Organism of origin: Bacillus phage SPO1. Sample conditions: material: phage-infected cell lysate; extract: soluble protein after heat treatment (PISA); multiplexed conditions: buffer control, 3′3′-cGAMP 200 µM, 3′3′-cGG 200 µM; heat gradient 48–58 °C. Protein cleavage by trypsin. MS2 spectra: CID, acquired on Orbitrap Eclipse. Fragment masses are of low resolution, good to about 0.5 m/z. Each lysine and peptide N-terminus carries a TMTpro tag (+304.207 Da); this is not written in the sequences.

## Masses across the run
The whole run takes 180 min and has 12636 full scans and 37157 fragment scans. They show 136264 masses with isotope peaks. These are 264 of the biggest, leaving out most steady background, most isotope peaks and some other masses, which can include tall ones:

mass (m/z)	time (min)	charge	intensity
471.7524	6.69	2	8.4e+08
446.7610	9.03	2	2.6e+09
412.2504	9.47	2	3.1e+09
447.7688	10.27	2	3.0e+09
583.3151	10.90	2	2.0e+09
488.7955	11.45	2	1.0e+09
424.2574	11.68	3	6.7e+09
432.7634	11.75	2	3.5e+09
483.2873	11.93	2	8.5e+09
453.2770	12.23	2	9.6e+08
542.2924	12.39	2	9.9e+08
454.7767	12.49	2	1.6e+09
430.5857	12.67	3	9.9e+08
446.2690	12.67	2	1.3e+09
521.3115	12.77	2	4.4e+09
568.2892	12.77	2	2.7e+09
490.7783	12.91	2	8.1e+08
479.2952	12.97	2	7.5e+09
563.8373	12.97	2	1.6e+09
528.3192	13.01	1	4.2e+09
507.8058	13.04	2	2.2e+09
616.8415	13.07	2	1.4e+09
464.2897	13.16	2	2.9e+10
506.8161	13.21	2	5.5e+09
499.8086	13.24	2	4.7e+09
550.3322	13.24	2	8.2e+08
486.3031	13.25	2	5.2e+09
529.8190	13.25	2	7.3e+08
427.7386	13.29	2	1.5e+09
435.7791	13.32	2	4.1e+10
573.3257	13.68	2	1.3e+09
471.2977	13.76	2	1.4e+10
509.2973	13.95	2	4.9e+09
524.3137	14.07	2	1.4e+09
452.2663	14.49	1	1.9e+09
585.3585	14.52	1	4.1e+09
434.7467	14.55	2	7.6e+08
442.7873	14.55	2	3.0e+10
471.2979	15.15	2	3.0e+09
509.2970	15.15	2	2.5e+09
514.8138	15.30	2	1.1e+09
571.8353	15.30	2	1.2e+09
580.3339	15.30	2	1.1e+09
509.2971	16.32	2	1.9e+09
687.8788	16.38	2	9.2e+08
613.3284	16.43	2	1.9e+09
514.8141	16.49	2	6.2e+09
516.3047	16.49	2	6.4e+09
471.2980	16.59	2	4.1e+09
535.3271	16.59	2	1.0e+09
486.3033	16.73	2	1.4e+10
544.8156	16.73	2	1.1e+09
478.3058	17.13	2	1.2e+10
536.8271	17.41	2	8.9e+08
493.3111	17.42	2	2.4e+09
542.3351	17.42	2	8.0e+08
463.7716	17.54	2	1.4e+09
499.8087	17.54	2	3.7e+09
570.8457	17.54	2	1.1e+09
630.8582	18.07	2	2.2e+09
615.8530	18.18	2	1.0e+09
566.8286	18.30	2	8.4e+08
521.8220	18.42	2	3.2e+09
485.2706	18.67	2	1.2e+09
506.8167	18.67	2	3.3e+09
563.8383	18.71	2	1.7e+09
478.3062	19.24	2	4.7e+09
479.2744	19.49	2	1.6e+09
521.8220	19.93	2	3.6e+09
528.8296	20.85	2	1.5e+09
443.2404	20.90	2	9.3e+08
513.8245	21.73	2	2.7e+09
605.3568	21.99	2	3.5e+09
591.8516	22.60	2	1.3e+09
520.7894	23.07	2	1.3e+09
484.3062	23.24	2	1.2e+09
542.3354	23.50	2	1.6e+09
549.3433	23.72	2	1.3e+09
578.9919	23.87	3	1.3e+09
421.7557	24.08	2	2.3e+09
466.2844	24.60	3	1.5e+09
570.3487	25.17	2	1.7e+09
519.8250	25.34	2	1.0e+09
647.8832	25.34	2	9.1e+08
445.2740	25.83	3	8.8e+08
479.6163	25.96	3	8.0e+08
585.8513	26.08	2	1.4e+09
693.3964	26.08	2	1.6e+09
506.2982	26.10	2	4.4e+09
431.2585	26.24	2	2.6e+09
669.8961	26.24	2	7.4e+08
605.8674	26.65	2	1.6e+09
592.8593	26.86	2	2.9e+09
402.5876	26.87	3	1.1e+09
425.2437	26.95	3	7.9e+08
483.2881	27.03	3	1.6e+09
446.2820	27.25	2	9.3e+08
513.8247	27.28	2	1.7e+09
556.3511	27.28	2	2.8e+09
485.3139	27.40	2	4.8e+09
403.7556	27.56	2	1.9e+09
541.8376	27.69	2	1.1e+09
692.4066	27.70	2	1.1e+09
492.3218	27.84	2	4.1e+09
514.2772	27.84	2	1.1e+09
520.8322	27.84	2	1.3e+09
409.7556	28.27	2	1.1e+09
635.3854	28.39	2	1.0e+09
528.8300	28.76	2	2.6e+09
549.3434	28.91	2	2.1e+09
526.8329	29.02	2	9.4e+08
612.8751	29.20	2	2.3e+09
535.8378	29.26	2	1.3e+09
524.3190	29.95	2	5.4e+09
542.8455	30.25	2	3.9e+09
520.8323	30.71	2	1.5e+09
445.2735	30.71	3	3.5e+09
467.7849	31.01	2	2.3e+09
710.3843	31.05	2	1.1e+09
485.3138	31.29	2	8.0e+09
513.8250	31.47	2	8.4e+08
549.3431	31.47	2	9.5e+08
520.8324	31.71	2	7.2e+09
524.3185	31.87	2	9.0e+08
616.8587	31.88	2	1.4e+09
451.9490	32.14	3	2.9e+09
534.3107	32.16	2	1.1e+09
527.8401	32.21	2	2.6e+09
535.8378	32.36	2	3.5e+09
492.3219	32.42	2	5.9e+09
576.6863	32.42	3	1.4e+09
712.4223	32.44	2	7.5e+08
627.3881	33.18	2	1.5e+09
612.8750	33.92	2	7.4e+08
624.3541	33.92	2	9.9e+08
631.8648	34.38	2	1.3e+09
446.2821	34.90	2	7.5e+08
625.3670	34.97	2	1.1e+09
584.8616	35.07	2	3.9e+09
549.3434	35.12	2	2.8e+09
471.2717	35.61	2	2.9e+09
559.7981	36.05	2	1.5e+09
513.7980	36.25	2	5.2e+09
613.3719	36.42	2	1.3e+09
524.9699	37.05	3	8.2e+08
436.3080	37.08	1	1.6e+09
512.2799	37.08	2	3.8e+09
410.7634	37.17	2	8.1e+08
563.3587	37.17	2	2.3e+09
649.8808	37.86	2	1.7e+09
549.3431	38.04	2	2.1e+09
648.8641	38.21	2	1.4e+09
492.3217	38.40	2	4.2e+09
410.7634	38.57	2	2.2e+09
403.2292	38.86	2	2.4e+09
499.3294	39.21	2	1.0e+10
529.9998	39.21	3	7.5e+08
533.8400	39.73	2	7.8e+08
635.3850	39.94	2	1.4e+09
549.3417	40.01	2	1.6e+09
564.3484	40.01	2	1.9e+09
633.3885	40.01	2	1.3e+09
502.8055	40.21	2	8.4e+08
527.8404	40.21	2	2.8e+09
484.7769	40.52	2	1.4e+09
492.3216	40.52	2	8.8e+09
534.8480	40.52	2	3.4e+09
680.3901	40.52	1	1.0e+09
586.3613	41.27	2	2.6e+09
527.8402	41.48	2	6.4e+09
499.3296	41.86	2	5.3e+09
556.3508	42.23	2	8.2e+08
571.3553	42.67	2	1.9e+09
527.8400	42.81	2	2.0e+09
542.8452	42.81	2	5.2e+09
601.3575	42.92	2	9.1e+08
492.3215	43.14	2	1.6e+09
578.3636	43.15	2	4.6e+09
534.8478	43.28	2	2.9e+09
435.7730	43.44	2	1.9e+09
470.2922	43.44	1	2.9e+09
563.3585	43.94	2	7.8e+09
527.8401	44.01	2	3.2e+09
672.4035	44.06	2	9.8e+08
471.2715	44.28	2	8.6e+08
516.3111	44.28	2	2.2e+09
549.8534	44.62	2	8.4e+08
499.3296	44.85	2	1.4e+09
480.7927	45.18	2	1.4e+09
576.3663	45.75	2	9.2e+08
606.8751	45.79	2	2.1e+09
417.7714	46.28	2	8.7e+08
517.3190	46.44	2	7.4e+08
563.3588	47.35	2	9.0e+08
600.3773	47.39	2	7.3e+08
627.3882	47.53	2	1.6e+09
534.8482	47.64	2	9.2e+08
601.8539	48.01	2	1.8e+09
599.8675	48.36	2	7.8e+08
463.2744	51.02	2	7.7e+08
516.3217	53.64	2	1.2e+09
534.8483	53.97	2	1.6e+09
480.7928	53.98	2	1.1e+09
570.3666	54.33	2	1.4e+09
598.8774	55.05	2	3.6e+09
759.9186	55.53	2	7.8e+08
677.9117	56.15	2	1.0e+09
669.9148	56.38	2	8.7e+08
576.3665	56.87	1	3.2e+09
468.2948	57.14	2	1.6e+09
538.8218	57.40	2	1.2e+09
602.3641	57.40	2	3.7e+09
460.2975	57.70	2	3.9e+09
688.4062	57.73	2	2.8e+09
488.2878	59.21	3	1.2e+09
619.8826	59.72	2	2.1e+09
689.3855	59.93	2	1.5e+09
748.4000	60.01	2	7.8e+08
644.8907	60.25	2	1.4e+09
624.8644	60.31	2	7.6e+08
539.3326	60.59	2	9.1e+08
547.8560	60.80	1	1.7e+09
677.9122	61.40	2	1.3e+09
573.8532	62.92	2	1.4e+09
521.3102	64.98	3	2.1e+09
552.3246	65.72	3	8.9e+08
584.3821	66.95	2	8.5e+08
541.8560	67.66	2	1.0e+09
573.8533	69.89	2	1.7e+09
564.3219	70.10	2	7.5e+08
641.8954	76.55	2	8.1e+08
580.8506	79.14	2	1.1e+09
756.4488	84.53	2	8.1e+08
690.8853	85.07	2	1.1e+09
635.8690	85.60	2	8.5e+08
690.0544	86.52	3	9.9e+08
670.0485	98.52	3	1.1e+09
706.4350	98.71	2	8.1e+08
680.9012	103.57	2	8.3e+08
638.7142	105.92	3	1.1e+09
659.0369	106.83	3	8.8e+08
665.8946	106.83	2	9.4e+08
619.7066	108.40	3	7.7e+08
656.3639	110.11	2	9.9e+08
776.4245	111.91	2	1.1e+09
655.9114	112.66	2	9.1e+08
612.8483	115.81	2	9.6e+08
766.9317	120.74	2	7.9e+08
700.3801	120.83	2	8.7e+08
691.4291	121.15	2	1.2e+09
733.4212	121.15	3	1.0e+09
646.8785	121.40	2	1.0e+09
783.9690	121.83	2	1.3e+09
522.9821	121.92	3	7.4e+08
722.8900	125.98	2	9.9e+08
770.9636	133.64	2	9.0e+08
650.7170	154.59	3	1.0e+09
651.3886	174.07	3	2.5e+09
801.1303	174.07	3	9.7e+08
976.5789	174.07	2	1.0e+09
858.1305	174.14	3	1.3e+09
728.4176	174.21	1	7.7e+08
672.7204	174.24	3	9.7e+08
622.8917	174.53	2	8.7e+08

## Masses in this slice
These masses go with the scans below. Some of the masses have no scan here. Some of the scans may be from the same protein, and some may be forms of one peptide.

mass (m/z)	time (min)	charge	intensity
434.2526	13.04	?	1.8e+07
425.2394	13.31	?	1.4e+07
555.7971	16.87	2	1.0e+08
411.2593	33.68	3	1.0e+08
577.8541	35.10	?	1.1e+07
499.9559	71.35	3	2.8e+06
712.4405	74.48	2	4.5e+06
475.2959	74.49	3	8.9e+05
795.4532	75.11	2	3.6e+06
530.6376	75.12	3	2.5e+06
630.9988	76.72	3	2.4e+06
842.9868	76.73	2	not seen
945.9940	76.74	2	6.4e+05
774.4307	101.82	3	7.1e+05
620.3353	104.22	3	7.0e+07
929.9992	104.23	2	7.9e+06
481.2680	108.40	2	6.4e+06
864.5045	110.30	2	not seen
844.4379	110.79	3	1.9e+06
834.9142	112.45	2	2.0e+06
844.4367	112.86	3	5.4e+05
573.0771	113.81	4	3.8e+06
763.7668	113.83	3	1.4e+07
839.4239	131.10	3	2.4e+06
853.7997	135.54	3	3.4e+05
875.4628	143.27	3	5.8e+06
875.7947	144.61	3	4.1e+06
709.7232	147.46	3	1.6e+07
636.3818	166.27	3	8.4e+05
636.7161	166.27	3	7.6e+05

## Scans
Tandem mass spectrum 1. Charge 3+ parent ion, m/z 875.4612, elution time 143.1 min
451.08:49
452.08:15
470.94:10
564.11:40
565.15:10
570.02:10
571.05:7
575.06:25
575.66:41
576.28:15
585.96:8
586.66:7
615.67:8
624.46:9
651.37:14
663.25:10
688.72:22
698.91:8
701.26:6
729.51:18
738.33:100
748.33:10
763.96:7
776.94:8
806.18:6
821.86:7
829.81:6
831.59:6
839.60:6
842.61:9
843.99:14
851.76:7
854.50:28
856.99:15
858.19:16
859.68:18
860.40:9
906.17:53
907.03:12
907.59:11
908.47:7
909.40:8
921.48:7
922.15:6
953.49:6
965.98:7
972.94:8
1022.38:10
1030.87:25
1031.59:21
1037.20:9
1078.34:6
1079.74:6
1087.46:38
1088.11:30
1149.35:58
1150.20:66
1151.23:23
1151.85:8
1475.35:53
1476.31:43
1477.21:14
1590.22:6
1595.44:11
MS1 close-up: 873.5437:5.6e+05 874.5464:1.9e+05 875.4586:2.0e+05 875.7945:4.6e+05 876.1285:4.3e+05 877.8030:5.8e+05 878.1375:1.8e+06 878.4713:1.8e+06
Possible identities:
1) ANDDGEPSGTAGVPM(+15.99)LEVLK (0.90)
Matched peaks:
y1	451.08
y1 isotope	452.08
y2	564.11
y2 isotope	565.15
y7++	575.66
b10++	624.46
y3	663.25
y10++ or b12++	688.72
b13++	738.33
y14++	859.68
b15++	860.40
b6	906.17
b6 isotope	907.03
b16-H2O++	907.59
b18++	1030.87
b19-H2O++	1078.34
b19++	1087.46
y7	1149.35
b13	1475.35
b13 isotope	1476.31

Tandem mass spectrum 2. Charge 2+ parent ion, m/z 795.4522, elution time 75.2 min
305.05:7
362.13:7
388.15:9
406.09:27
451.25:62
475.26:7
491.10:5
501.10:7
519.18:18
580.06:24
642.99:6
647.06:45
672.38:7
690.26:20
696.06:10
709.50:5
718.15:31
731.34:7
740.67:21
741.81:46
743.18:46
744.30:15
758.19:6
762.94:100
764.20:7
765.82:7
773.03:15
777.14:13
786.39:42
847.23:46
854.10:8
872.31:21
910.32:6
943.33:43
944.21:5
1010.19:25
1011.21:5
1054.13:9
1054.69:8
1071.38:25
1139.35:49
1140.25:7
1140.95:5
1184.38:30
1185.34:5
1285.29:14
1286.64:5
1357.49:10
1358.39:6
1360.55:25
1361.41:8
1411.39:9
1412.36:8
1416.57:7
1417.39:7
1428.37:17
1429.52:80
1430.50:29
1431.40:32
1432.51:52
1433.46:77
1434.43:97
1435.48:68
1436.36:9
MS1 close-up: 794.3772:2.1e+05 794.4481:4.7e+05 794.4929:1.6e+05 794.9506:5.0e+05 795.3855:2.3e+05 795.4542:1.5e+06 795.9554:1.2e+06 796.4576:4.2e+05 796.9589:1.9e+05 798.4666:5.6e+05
Possible identities:
1) TLQAEYEK (0.99)
Matched peaks:
b1	406.09
y1	451.25
a2	491.10
b2-H2O	501.10
b2	519.18
y2	580.06
b3	647.06
a4	690.26
b4	718.15
y3	743.18
y3 isotope	744.30
p-H2O++	786.39
b5	847.23
y4-H2O	854.10
y4	872.31
y5	943.33
y5 isotope	944.21
b6	1010.19
b6 isotope	1011.21
y6	1071.38
b7	1139.35
b7 isotope	1140.25
y7	1184.38
y7 isotope	1185.34

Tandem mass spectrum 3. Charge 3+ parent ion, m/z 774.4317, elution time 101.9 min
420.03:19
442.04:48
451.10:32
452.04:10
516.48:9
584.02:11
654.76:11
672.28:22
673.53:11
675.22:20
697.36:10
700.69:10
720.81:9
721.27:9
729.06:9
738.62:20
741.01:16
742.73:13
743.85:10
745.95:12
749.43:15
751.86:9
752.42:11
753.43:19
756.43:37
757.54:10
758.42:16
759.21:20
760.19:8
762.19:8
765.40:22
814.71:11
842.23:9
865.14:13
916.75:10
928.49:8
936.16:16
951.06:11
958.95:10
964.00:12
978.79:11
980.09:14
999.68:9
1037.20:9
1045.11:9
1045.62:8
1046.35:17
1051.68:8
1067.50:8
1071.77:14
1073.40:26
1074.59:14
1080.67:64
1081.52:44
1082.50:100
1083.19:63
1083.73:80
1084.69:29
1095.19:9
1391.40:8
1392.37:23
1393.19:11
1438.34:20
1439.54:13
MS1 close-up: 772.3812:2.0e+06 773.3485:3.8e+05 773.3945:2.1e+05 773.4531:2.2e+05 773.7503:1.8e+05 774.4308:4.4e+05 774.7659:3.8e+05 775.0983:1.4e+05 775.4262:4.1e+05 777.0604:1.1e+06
Possible identities:
1) DW(+31.99)QVISEEDKK (0.90)
Matched peaks:
b1	420.03
y1	451.10
y1 isotope	452.04
y6++	672.28
y7++	729.06
y9++	842.23
b4	865.14
b10++	936.16
b9	1438.34

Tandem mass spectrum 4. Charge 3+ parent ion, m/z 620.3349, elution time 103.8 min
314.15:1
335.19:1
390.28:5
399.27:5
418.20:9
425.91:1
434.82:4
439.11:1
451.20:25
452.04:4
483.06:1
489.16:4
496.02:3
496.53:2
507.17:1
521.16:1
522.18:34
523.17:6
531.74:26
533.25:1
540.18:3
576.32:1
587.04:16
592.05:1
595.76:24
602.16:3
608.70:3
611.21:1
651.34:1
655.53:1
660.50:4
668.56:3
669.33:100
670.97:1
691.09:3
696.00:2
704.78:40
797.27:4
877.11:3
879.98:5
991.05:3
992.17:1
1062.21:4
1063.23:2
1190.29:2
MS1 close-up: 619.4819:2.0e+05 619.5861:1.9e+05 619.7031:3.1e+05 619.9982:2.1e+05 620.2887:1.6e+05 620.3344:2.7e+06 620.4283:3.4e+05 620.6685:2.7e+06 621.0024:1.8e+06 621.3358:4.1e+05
Possible identities:
1) EQEWNAQFAK (0.99)
Matched peaks:
y4++	399.27
y5++	434.82
y1	451.20
y1 isotope	452.04
b5++	496.02
y2	522.18
y2 isotope	523.17
b6++	531.74
b7-H2O++ or b7-NH3++	587.04
b7++	595.76
y3 or b8++	669.33
b3	691.09
b9++	704.78
y4	797.27
b4	877.11
b6	1062.21
b6 isotope	1063.23

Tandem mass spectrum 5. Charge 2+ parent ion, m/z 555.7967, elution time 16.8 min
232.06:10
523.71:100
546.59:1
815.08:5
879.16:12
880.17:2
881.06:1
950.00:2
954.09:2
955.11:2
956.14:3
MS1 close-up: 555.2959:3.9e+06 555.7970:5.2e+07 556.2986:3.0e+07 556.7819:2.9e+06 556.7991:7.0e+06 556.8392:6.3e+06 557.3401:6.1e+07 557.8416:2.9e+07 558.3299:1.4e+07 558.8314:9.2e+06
Possible identities:
1) GGVVM(+15.99)DGR (0.60)
Matched peaks:
y2	232.06
b6	879.16
b6 isotope	880.17

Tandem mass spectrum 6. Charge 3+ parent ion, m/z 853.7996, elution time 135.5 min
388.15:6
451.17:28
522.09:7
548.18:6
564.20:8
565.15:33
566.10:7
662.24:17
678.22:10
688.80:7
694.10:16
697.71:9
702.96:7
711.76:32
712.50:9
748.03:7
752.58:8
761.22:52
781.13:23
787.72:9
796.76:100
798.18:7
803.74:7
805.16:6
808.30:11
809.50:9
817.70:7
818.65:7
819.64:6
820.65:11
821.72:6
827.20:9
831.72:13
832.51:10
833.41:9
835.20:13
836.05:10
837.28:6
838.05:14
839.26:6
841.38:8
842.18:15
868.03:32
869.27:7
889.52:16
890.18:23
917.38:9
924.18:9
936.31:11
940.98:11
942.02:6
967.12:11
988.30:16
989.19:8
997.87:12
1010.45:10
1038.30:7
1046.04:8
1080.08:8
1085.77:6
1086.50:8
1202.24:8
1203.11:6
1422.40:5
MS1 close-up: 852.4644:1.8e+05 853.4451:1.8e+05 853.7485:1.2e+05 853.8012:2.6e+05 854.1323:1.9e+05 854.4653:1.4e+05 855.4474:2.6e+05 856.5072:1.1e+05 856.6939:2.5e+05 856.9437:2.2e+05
Possible identities:
1) YINIQDTNGVVAVSSENK (0.99)
Matched peaks:
y1	451.17
y2-NH3	548.18
y2	565.15
y2 isotope	566.10
b9++	662.24
b3-NH3	678.22
y3	694.10
b10++	711.76
b11++	761.22
y4	781.13
b12-H2O++	787.72
b12++	796.76
b4	808.30
y5	868.03
b14++	890.18
b5	936.31
y6	967.12
b16++	997.87
y7	1038.30
b10	1422.40

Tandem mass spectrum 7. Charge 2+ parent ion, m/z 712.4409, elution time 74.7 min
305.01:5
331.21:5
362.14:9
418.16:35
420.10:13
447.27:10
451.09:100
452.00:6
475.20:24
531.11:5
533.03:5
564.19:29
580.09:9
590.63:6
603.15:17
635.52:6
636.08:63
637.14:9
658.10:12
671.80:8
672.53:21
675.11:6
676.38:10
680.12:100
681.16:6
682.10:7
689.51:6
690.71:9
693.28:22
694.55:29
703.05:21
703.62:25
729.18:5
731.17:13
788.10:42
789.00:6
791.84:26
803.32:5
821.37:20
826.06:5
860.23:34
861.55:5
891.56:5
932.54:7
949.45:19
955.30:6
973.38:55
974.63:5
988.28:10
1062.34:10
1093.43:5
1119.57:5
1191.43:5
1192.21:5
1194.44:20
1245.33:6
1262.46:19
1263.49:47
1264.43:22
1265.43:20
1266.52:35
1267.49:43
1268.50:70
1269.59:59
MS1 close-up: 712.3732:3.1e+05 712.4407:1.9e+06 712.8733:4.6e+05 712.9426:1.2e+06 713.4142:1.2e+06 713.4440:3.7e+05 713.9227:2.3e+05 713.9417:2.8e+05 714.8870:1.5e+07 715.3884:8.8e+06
Possible identities:
1) GIQQEIK (0.99)
Matched peaks:
b1	362.14
a2	447.27
y1	451.09
y1 isotope	452.00
b2	475.20
y2	564.19
b3	603.15
y3	693.28
p-H2O++	703.62
b4	731.17
y4-H2O	803.32
y4	821.37
b5	860.23
y5	949.45
b6-H2O	955.30
b6	973.38
y6	1062.34

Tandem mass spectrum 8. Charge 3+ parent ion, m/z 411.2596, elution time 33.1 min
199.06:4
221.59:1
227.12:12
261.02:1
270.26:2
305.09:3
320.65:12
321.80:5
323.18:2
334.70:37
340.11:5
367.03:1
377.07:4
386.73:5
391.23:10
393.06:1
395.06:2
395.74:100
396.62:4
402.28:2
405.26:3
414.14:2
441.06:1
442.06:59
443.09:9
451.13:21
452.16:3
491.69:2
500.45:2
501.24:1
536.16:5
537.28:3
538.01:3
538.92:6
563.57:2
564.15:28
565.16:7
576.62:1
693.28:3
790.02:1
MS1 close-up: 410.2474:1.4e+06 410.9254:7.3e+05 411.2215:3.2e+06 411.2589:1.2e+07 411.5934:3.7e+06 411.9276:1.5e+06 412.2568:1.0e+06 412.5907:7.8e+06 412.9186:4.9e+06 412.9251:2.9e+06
Possible identities: not identified

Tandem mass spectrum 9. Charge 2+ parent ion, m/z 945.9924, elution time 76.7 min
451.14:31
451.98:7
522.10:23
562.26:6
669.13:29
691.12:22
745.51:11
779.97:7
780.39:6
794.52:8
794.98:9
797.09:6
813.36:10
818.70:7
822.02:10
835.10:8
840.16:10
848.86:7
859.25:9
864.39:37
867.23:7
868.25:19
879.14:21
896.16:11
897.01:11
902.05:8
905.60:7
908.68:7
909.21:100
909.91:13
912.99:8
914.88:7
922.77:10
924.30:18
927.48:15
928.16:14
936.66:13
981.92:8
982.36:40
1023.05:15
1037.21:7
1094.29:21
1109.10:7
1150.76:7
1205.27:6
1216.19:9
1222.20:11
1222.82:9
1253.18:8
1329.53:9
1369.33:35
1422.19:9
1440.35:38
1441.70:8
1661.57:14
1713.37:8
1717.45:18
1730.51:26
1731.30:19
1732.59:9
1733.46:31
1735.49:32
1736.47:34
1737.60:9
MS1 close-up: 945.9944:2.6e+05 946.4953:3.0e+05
Compared with scan 4, this peptide measures about 31.99 Da heavier. The peaks in common include scan 4's b3, y1 and y2. Shifted by that mass: that scan's b4 to 909.21, b6 to 1094.29.
Possible identities:
1) EQEW(+31.99)NAQFAK (0.90)
Matched peaks:
y1	451.14
y1 isotope	451.98
y2	522.10
b2	562.26
y3	669.13
b3	691.12
y5	868.25
b4	909.21
p-H2O++	936.66
y6	982.36
b6	1094.29
b7-NH3	1205.27
b7	1222.20
y8	1329.53
b8	1369.33
b9	1440.35

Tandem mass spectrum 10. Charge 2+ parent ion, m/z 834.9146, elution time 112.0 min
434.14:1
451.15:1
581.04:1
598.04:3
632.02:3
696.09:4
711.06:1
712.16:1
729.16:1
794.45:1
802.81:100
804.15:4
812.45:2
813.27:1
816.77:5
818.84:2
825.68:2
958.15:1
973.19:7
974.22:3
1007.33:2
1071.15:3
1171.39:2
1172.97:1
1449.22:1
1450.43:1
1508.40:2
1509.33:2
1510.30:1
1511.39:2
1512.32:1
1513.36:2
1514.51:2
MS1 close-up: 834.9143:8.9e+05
Possible identities:
1) EM(+15.99)DYVLPYYR (0.90)
Matched peaks:
y4	598.04
b3	696.09
y7	973.19
y7 isotope	974.22

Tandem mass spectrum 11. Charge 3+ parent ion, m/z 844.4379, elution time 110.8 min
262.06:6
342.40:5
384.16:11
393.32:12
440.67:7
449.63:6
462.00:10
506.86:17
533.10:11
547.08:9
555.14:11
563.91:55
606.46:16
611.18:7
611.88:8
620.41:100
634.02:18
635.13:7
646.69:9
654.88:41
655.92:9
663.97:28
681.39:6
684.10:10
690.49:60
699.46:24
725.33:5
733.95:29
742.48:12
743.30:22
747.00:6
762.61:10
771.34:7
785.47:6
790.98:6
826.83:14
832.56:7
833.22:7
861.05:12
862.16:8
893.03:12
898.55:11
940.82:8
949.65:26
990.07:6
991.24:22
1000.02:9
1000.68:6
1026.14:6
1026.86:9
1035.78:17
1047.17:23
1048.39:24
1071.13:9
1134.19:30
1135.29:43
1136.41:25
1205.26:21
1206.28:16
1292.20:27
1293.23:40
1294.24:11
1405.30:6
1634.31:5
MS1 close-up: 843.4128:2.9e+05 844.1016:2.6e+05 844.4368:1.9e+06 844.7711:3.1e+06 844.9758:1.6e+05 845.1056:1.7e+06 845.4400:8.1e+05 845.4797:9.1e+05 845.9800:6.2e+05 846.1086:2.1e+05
Possible identities:
1) LEHTINNLSASGENLTAAESR (0.99)
Matched peaks:
y2	262.06
b3++	342.40
b4++	393.32
b5++	449.63
y4	462.00
b6++	506.86
y5	533.10
b2	547.08
b7++	563.91
b8++	620.41
y6	634.02
y6 isotope	635.13
y13++	646.69
b9-H2O++	654.88
b9++	663.97
b3	684.10
b11++	743.30
y7	747.00
b12-NH3++ or b12-H2O++	762.61
b12++	771.34
b13-H2O++	826.83
y8	861.05
y8 isotope	862.16
b14++	893.03
b15++	949.65
y9	990.07
b16-NH3++ or b16-H2O++	991.24
b16++	1000.02
b17-NH3++ or b17-H2O++	1026.86
b17++	1035.78
y10	1047.17
y20-H2O++	1048.39
b18++	1071.13
y11	1134.19
b19++	1135.29
y12	1205.26
y12 isotope	1206.28
y13	1292.20
y14	1405.30

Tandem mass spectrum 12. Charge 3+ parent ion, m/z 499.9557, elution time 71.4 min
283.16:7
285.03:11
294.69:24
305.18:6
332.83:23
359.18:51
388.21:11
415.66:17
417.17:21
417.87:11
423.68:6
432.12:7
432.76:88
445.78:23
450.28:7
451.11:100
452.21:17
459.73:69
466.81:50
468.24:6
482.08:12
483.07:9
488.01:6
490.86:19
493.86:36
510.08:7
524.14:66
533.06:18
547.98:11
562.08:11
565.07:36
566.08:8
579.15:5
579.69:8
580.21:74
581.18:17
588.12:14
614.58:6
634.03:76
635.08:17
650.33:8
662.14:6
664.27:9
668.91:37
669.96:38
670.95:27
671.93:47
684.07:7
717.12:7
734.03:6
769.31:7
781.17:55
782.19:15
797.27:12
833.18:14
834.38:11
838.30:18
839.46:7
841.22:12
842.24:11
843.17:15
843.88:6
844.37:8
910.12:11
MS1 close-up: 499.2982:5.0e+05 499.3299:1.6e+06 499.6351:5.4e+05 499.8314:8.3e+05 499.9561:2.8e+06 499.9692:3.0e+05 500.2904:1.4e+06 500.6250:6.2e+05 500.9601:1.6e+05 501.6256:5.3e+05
Possible identities:
1) ELSFHEK (0.50)
Matched peaks:
y3++	359.18
y4-H2O++	423.68
y4++	432.76
y1	451.11
y1 isotope	452.21
b5++	459.73
p-H2O+++	493.86
b6++	524.14
y6++	533.06
y2-H2O	562.08
y2	580.21
y2 isotope	581.18
b3	634.03
b3 isotope	635.08
y3	717.12
b4	781.17
b4 isotope	782.19

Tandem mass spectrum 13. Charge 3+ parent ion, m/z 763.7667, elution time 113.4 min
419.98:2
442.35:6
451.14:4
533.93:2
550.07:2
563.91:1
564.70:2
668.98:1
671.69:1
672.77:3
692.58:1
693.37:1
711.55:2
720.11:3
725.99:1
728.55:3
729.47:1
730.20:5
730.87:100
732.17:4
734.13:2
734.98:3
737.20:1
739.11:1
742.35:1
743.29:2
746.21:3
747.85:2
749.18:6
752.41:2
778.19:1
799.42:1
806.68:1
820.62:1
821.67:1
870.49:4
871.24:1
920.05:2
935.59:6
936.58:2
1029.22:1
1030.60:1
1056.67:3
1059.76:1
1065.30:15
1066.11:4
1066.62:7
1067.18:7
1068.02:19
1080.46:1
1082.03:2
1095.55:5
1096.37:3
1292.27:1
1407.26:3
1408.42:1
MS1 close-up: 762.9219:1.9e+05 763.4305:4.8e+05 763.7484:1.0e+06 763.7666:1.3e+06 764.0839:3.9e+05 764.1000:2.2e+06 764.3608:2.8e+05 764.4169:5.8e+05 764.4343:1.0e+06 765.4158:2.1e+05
Against scan 3, this peptide measures about 31.99 Da lighter. Recurring here: scan 3's y1 and y6++. Moved by the same mass, divided by the ion's charge: that scan's b10++ to 920.05.
Possible identities:
1) DWQVISEEDKK (0.90)
Matched peaks:
y2++	442.35
y1	451.14
y6++	672.77
y7-H2O++	720.11
b10++	920.05
y10++	935.59

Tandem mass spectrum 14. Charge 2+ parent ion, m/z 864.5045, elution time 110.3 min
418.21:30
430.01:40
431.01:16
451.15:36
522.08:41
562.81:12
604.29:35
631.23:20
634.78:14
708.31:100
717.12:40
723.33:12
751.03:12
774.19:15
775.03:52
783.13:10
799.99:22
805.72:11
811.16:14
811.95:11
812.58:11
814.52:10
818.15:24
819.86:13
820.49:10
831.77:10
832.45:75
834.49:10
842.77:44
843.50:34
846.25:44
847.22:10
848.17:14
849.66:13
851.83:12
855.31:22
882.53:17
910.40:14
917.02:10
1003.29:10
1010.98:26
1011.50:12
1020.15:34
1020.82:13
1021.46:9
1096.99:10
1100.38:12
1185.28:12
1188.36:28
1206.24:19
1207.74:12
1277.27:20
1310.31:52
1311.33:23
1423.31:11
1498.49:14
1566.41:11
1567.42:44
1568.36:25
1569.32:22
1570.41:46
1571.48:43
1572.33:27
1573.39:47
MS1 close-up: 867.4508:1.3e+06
Possible identities:
1) LGEITSDSVAK (0.99)
Matched peaks:
b1	418.21
y1	451.15
y2	522.08
y8++	562.81
b3	604.29
y4	708.31
b4	717.12
b5	818.15
p-H2O++	855.31
y6	910.40
y7	1011.50
b7	1020.15
b9-H2O	1188.36
b9	1206.24
b10	1277.27
y10	1310.31
y10 isotope	1311.33

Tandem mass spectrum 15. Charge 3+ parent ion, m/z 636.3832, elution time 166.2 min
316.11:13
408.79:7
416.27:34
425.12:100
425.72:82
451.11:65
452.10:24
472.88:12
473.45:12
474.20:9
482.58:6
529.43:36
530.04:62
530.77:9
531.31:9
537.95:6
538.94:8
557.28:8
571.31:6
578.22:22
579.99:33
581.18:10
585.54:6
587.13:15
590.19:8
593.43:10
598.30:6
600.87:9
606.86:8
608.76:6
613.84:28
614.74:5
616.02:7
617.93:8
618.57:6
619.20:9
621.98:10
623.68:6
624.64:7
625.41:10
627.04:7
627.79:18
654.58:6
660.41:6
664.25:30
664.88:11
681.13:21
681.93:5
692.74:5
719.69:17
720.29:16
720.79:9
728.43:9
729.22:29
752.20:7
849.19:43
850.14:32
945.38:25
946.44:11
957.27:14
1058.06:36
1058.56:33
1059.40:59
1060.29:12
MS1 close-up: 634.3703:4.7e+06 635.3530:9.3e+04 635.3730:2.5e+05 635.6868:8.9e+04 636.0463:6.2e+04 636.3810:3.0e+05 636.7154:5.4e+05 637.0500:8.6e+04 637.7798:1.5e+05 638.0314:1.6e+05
Possible identities:
1) IIDGLEIPATEK (0.99)
Matched peaks:
y5++	425.12
y1	451.11
y1 isotope	452.10
b7++	530.04
b2	531.31
b8++	578.22
y2	579.99
y2 isotope	581.18
b9++	613.84
b10++	664.25
y3	681.13
b11-H2O++	719.69
b11++	729.22
y4	752.20
y5	849.19
b6	945.38
b6 isotope	946.44
b7	1058.56

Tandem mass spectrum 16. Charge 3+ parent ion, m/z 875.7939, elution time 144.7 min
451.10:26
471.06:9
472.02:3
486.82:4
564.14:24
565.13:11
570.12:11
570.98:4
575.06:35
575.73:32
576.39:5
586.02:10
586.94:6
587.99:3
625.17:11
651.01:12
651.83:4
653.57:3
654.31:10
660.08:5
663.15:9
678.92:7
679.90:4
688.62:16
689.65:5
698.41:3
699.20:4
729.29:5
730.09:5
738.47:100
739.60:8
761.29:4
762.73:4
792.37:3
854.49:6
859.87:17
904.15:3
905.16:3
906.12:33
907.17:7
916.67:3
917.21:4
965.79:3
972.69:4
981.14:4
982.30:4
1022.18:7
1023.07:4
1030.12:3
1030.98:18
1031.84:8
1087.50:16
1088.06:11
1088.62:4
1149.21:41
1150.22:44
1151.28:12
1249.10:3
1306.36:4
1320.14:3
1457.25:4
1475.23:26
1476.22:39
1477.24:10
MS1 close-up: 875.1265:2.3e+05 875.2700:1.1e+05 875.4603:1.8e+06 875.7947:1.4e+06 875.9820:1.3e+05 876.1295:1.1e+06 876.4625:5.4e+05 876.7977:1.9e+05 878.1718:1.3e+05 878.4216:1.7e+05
Possible identities:
1) ANDDGEPSGTAGVPM(+15.99)LEVLK via the M+1 peak (0.99)
Matched peaks:
y1	451.10
y2	564.14
y2 isotope	565.13
y7++	575.06
b10++ or y8++	625.17
b11-H2O++	651.01
b11++	660.08
y3	663.15
y10++ or b12++	688.62
b13++	738.47
y4	792.37
y14++	859.87
b6	906.12
b6 isotope	907.17
b16++	916.67
b17++	981.14
b18++	1030.98
b19++	1087.50
y7	1149.21
b13	1475.23

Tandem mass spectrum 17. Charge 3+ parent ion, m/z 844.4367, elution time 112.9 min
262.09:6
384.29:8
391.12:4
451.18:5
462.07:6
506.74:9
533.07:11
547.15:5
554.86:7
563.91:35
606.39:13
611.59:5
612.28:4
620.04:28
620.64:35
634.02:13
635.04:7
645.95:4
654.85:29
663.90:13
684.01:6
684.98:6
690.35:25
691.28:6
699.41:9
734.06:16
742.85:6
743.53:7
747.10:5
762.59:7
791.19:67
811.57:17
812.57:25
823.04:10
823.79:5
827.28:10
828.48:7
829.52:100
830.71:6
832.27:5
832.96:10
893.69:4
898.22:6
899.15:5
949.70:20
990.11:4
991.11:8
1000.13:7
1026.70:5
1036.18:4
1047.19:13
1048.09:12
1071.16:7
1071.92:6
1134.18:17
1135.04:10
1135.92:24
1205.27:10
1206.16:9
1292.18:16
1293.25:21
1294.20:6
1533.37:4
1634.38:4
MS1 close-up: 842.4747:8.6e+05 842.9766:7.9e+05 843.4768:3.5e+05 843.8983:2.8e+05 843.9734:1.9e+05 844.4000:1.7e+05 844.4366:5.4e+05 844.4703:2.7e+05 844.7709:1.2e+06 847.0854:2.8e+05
The same precursor as scan 11, but 2 min later. The peaks in common include scan 11's y5, y6, y7, y9, y10, y11, y12 and y13.
Possible identities:
1) LEHTINNLSASGENLTAAESR (0.99)
Matched peaks:
y3	391.12
y4	462.07
b6++	506.74
y5	533.07
b2	547.15
b7++	563.91
b8++	620.64
y6	634.02
b9++	663.90
b3	684.01
b10-H2O++	690.35
b10++	699.41
b11-H2O++ or b11-NH3++	734.06
b11++	742.85
y7	747.10
b13-NH3++ or b13-H2O++	827.28
b5	898.22
b15++	949.70
y9	990.11
y10	1047.19
y11	1134.18
y11 isotope	1135.04
b19++	1135.92
y12	1205.27
y12 isotope	1206.16
y13	1292.18

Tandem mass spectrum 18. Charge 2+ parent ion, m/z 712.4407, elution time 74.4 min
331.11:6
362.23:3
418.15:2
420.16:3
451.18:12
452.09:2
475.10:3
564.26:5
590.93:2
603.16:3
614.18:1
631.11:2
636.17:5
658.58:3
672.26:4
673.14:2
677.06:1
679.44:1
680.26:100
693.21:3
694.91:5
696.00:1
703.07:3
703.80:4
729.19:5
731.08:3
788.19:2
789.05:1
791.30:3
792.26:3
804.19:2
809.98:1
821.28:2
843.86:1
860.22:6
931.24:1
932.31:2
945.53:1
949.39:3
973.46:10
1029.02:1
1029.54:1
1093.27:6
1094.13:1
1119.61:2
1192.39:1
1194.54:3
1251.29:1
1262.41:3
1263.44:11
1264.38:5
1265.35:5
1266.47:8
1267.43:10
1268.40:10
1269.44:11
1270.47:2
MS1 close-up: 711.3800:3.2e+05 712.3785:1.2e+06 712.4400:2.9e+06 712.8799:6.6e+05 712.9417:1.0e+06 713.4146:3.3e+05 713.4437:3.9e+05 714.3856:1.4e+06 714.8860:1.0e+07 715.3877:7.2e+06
Same precursor as scan 7 and at about the same time. The peaks in common include that scan's b4, b5, b6, y1, y2, y3, y4 and y5.
Possible identities:
1) GIQQEIK (0.99)
Matched peaks:
b1	362.23
y1	451.18
y1 isotope	452.09
y2	564.26
b3	603.16
y3	693.21
b4	731.08
y4	821.28
b5	860.22
y5-NH3	932.31
y5	949.39
b6	973.46

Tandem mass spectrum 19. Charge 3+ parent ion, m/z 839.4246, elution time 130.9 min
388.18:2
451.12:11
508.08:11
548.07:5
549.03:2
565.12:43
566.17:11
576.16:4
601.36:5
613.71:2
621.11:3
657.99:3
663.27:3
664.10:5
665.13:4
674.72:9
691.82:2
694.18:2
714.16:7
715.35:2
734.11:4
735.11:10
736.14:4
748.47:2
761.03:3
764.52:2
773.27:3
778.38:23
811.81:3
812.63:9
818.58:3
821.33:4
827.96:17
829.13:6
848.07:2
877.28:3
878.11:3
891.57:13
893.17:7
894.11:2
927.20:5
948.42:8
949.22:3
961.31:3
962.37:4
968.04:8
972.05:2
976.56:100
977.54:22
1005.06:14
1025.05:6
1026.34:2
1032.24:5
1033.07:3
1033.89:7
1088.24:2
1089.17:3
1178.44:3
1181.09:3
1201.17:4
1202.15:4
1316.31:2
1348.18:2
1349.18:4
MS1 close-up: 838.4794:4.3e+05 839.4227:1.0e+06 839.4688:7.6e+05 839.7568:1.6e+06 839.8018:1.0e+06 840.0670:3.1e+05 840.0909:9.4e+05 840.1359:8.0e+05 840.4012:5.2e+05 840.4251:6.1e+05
Possible identities:
1) SESGYPYIM(+15.99)FQDNVNK (0.99)
Matched peaks:
y1	451.12
y2-NH3	548.07
y2-NH3 isotope	549.03
y2	565.12
y2 isotope	566.17
y3	664.10
b9++	674.72
y4	778.38
b11++	812.63
b5	827.96
b5 isotope	829.13
y5	893.17
y5 isotope	894.11
b14++	976.56
b7	1088.24

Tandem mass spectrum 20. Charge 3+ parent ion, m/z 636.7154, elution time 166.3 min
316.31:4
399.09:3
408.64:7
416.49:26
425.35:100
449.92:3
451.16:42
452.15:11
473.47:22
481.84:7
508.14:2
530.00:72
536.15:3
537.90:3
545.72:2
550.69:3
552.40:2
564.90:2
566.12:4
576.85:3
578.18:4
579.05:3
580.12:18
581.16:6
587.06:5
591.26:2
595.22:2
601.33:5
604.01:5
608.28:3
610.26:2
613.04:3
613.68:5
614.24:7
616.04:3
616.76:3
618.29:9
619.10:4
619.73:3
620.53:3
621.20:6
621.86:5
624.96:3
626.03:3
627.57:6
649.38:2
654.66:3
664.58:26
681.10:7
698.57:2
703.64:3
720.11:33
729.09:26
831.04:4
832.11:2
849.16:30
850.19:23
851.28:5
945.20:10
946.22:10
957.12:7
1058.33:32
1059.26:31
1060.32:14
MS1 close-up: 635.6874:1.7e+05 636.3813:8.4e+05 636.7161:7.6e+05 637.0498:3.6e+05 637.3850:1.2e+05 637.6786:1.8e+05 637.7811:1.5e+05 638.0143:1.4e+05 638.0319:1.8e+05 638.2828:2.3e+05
Possible identities:
1) IIDGLEIPATEK via the M+1 peak (0.99)
Matched peaks:
y5++	425.35
y1	451.16
y1 isotope	452.15
b6++	473.47
b7++	530.00
y2	580.12
y2 isotope	581.16
a3	618.29
b10++	664.58
y3	681.10
b11++	729.09
y5	849.16
b6	945.20
b7	1058.33

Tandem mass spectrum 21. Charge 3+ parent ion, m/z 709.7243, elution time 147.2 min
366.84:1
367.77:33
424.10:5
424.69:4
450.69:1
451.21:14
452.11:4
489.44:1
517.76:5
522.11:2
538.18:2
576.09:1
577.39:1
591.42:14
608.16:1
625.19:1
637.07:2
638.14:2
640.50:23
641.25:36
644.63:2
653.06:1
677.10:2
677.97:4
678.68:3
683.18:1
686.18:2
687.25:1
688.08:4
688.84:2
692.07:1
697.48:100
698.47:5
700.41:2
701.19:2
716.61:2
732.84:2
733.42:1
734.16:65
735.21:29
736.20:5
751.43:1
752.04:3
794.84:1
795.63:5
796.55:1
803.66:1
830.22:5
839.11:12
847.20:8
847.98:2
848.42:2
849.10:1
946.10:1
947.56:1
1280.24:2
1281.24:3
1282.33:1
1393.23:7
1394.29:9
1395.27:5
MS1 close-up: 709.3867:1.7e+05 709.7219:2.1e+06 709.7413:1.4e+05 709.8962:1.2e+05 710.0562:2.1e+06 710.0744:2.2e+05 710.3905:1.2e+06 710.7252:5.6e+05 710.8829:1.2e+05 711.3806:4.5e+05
Possible identities:
1) SNDDLQGFVIPDAK (0.99)
Matched peaks:
y4++	367.77
y5++	424.10
y1	451.21
y1 isotope	452.11
b7++	517.76
y7-H2O++	538.18
b8++	591.42
y3	637.07
b9++	641.25
b10++	697.48
y4	734.16
y4 isotope	735.21
b13++	839.11
y5	847.20
b9	1280.24

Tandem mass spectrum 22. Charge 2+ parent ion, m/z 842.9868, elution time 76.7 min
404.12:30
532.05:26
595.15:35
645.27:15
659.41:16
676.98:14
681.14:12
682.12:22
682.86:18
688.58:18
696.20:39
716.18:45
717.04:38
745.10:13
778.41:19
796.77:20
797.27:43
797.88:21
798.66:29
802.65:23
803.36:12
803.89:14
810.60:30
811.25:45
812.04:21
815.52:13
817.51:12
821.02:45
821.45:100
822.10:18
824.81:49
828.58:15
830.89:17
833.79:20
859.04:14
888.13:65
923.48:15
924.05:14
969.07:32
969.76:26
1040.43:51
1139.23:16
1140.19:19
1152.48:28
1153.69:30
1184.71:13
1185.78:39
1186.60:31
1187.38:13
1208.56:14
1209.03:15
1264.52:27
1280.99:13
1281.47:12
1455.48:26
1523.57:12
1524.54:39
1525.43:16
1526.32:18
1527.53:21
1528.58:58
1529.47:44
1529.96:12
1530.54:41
Possible identities:
1) VQLAGDTTGSK (0.99)
Matched peaks:
b1	404.12
b2	532.05
y3	595.15
b3	645.27
y4	696.20
b4	716.18
y5	797.27
p-H2O++	833.79
b6	888.13
y7	969.07
y8	1040.43
y9	1153.69
y10-NH3	1264.52
y10	1281.47

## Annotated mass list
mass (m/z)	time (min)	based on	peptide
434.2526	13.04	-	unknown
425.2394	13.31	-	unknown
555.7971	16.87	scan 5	GGVVM(+15.99)DGR (uncertain)
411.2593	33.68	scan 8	unknown
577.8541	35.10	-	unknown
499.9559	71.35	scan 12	ELSFHEK (uncertain)
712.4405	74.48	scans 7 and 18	GIQQEIK
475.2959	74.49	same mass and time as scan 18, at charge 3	GIQQEIK
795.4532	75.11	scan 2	TLQAEYEK
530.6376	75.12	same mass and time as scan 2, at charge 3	TLQAEYEK
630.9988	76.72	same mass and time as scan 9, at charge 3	EQEW(+31.99)NAQFAK
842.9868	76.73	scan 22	VQLAGDTTGSK
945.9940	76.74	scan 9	EQEW(+31.99)NAQFAK
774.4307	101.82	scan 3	DW(+31.99)QVISEEDKK
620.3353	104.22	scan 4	EQEWNAQFAK
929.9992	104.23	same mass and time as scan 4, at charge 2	EQEWNAQFAK
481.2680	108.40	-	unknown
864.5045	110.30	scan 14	LGEITSDSVAK
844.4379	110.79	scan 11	LEHTINNLSASGENLTAAESR
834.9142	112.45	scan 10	EM(+15.99)DYVLPYYR
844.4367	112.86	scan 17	LEHTINNLSASGENLTAAESR
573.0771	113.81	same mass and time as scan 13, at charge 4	DWQVISEEDKK
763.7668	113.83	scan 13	DWQVISEEDKK
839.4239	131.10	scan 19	SESGYPYIM(+15.99)FQDNVNK
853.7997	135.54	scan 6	YINIQDTNGVVAVSSENK
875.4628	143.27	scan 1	ANDDGEPSGTAGVPM(+15.99)LEVLK
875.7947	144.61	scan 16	ANDDGEPSGTAGVPM(+15.99)LEVLK via the M+1 peak
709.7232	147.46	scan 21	SNDDLQGFVIPDAK
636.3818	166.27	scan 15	IIDGLEIPATEK
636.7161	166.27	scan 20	IIDGLEIPATEK via the M+1 peak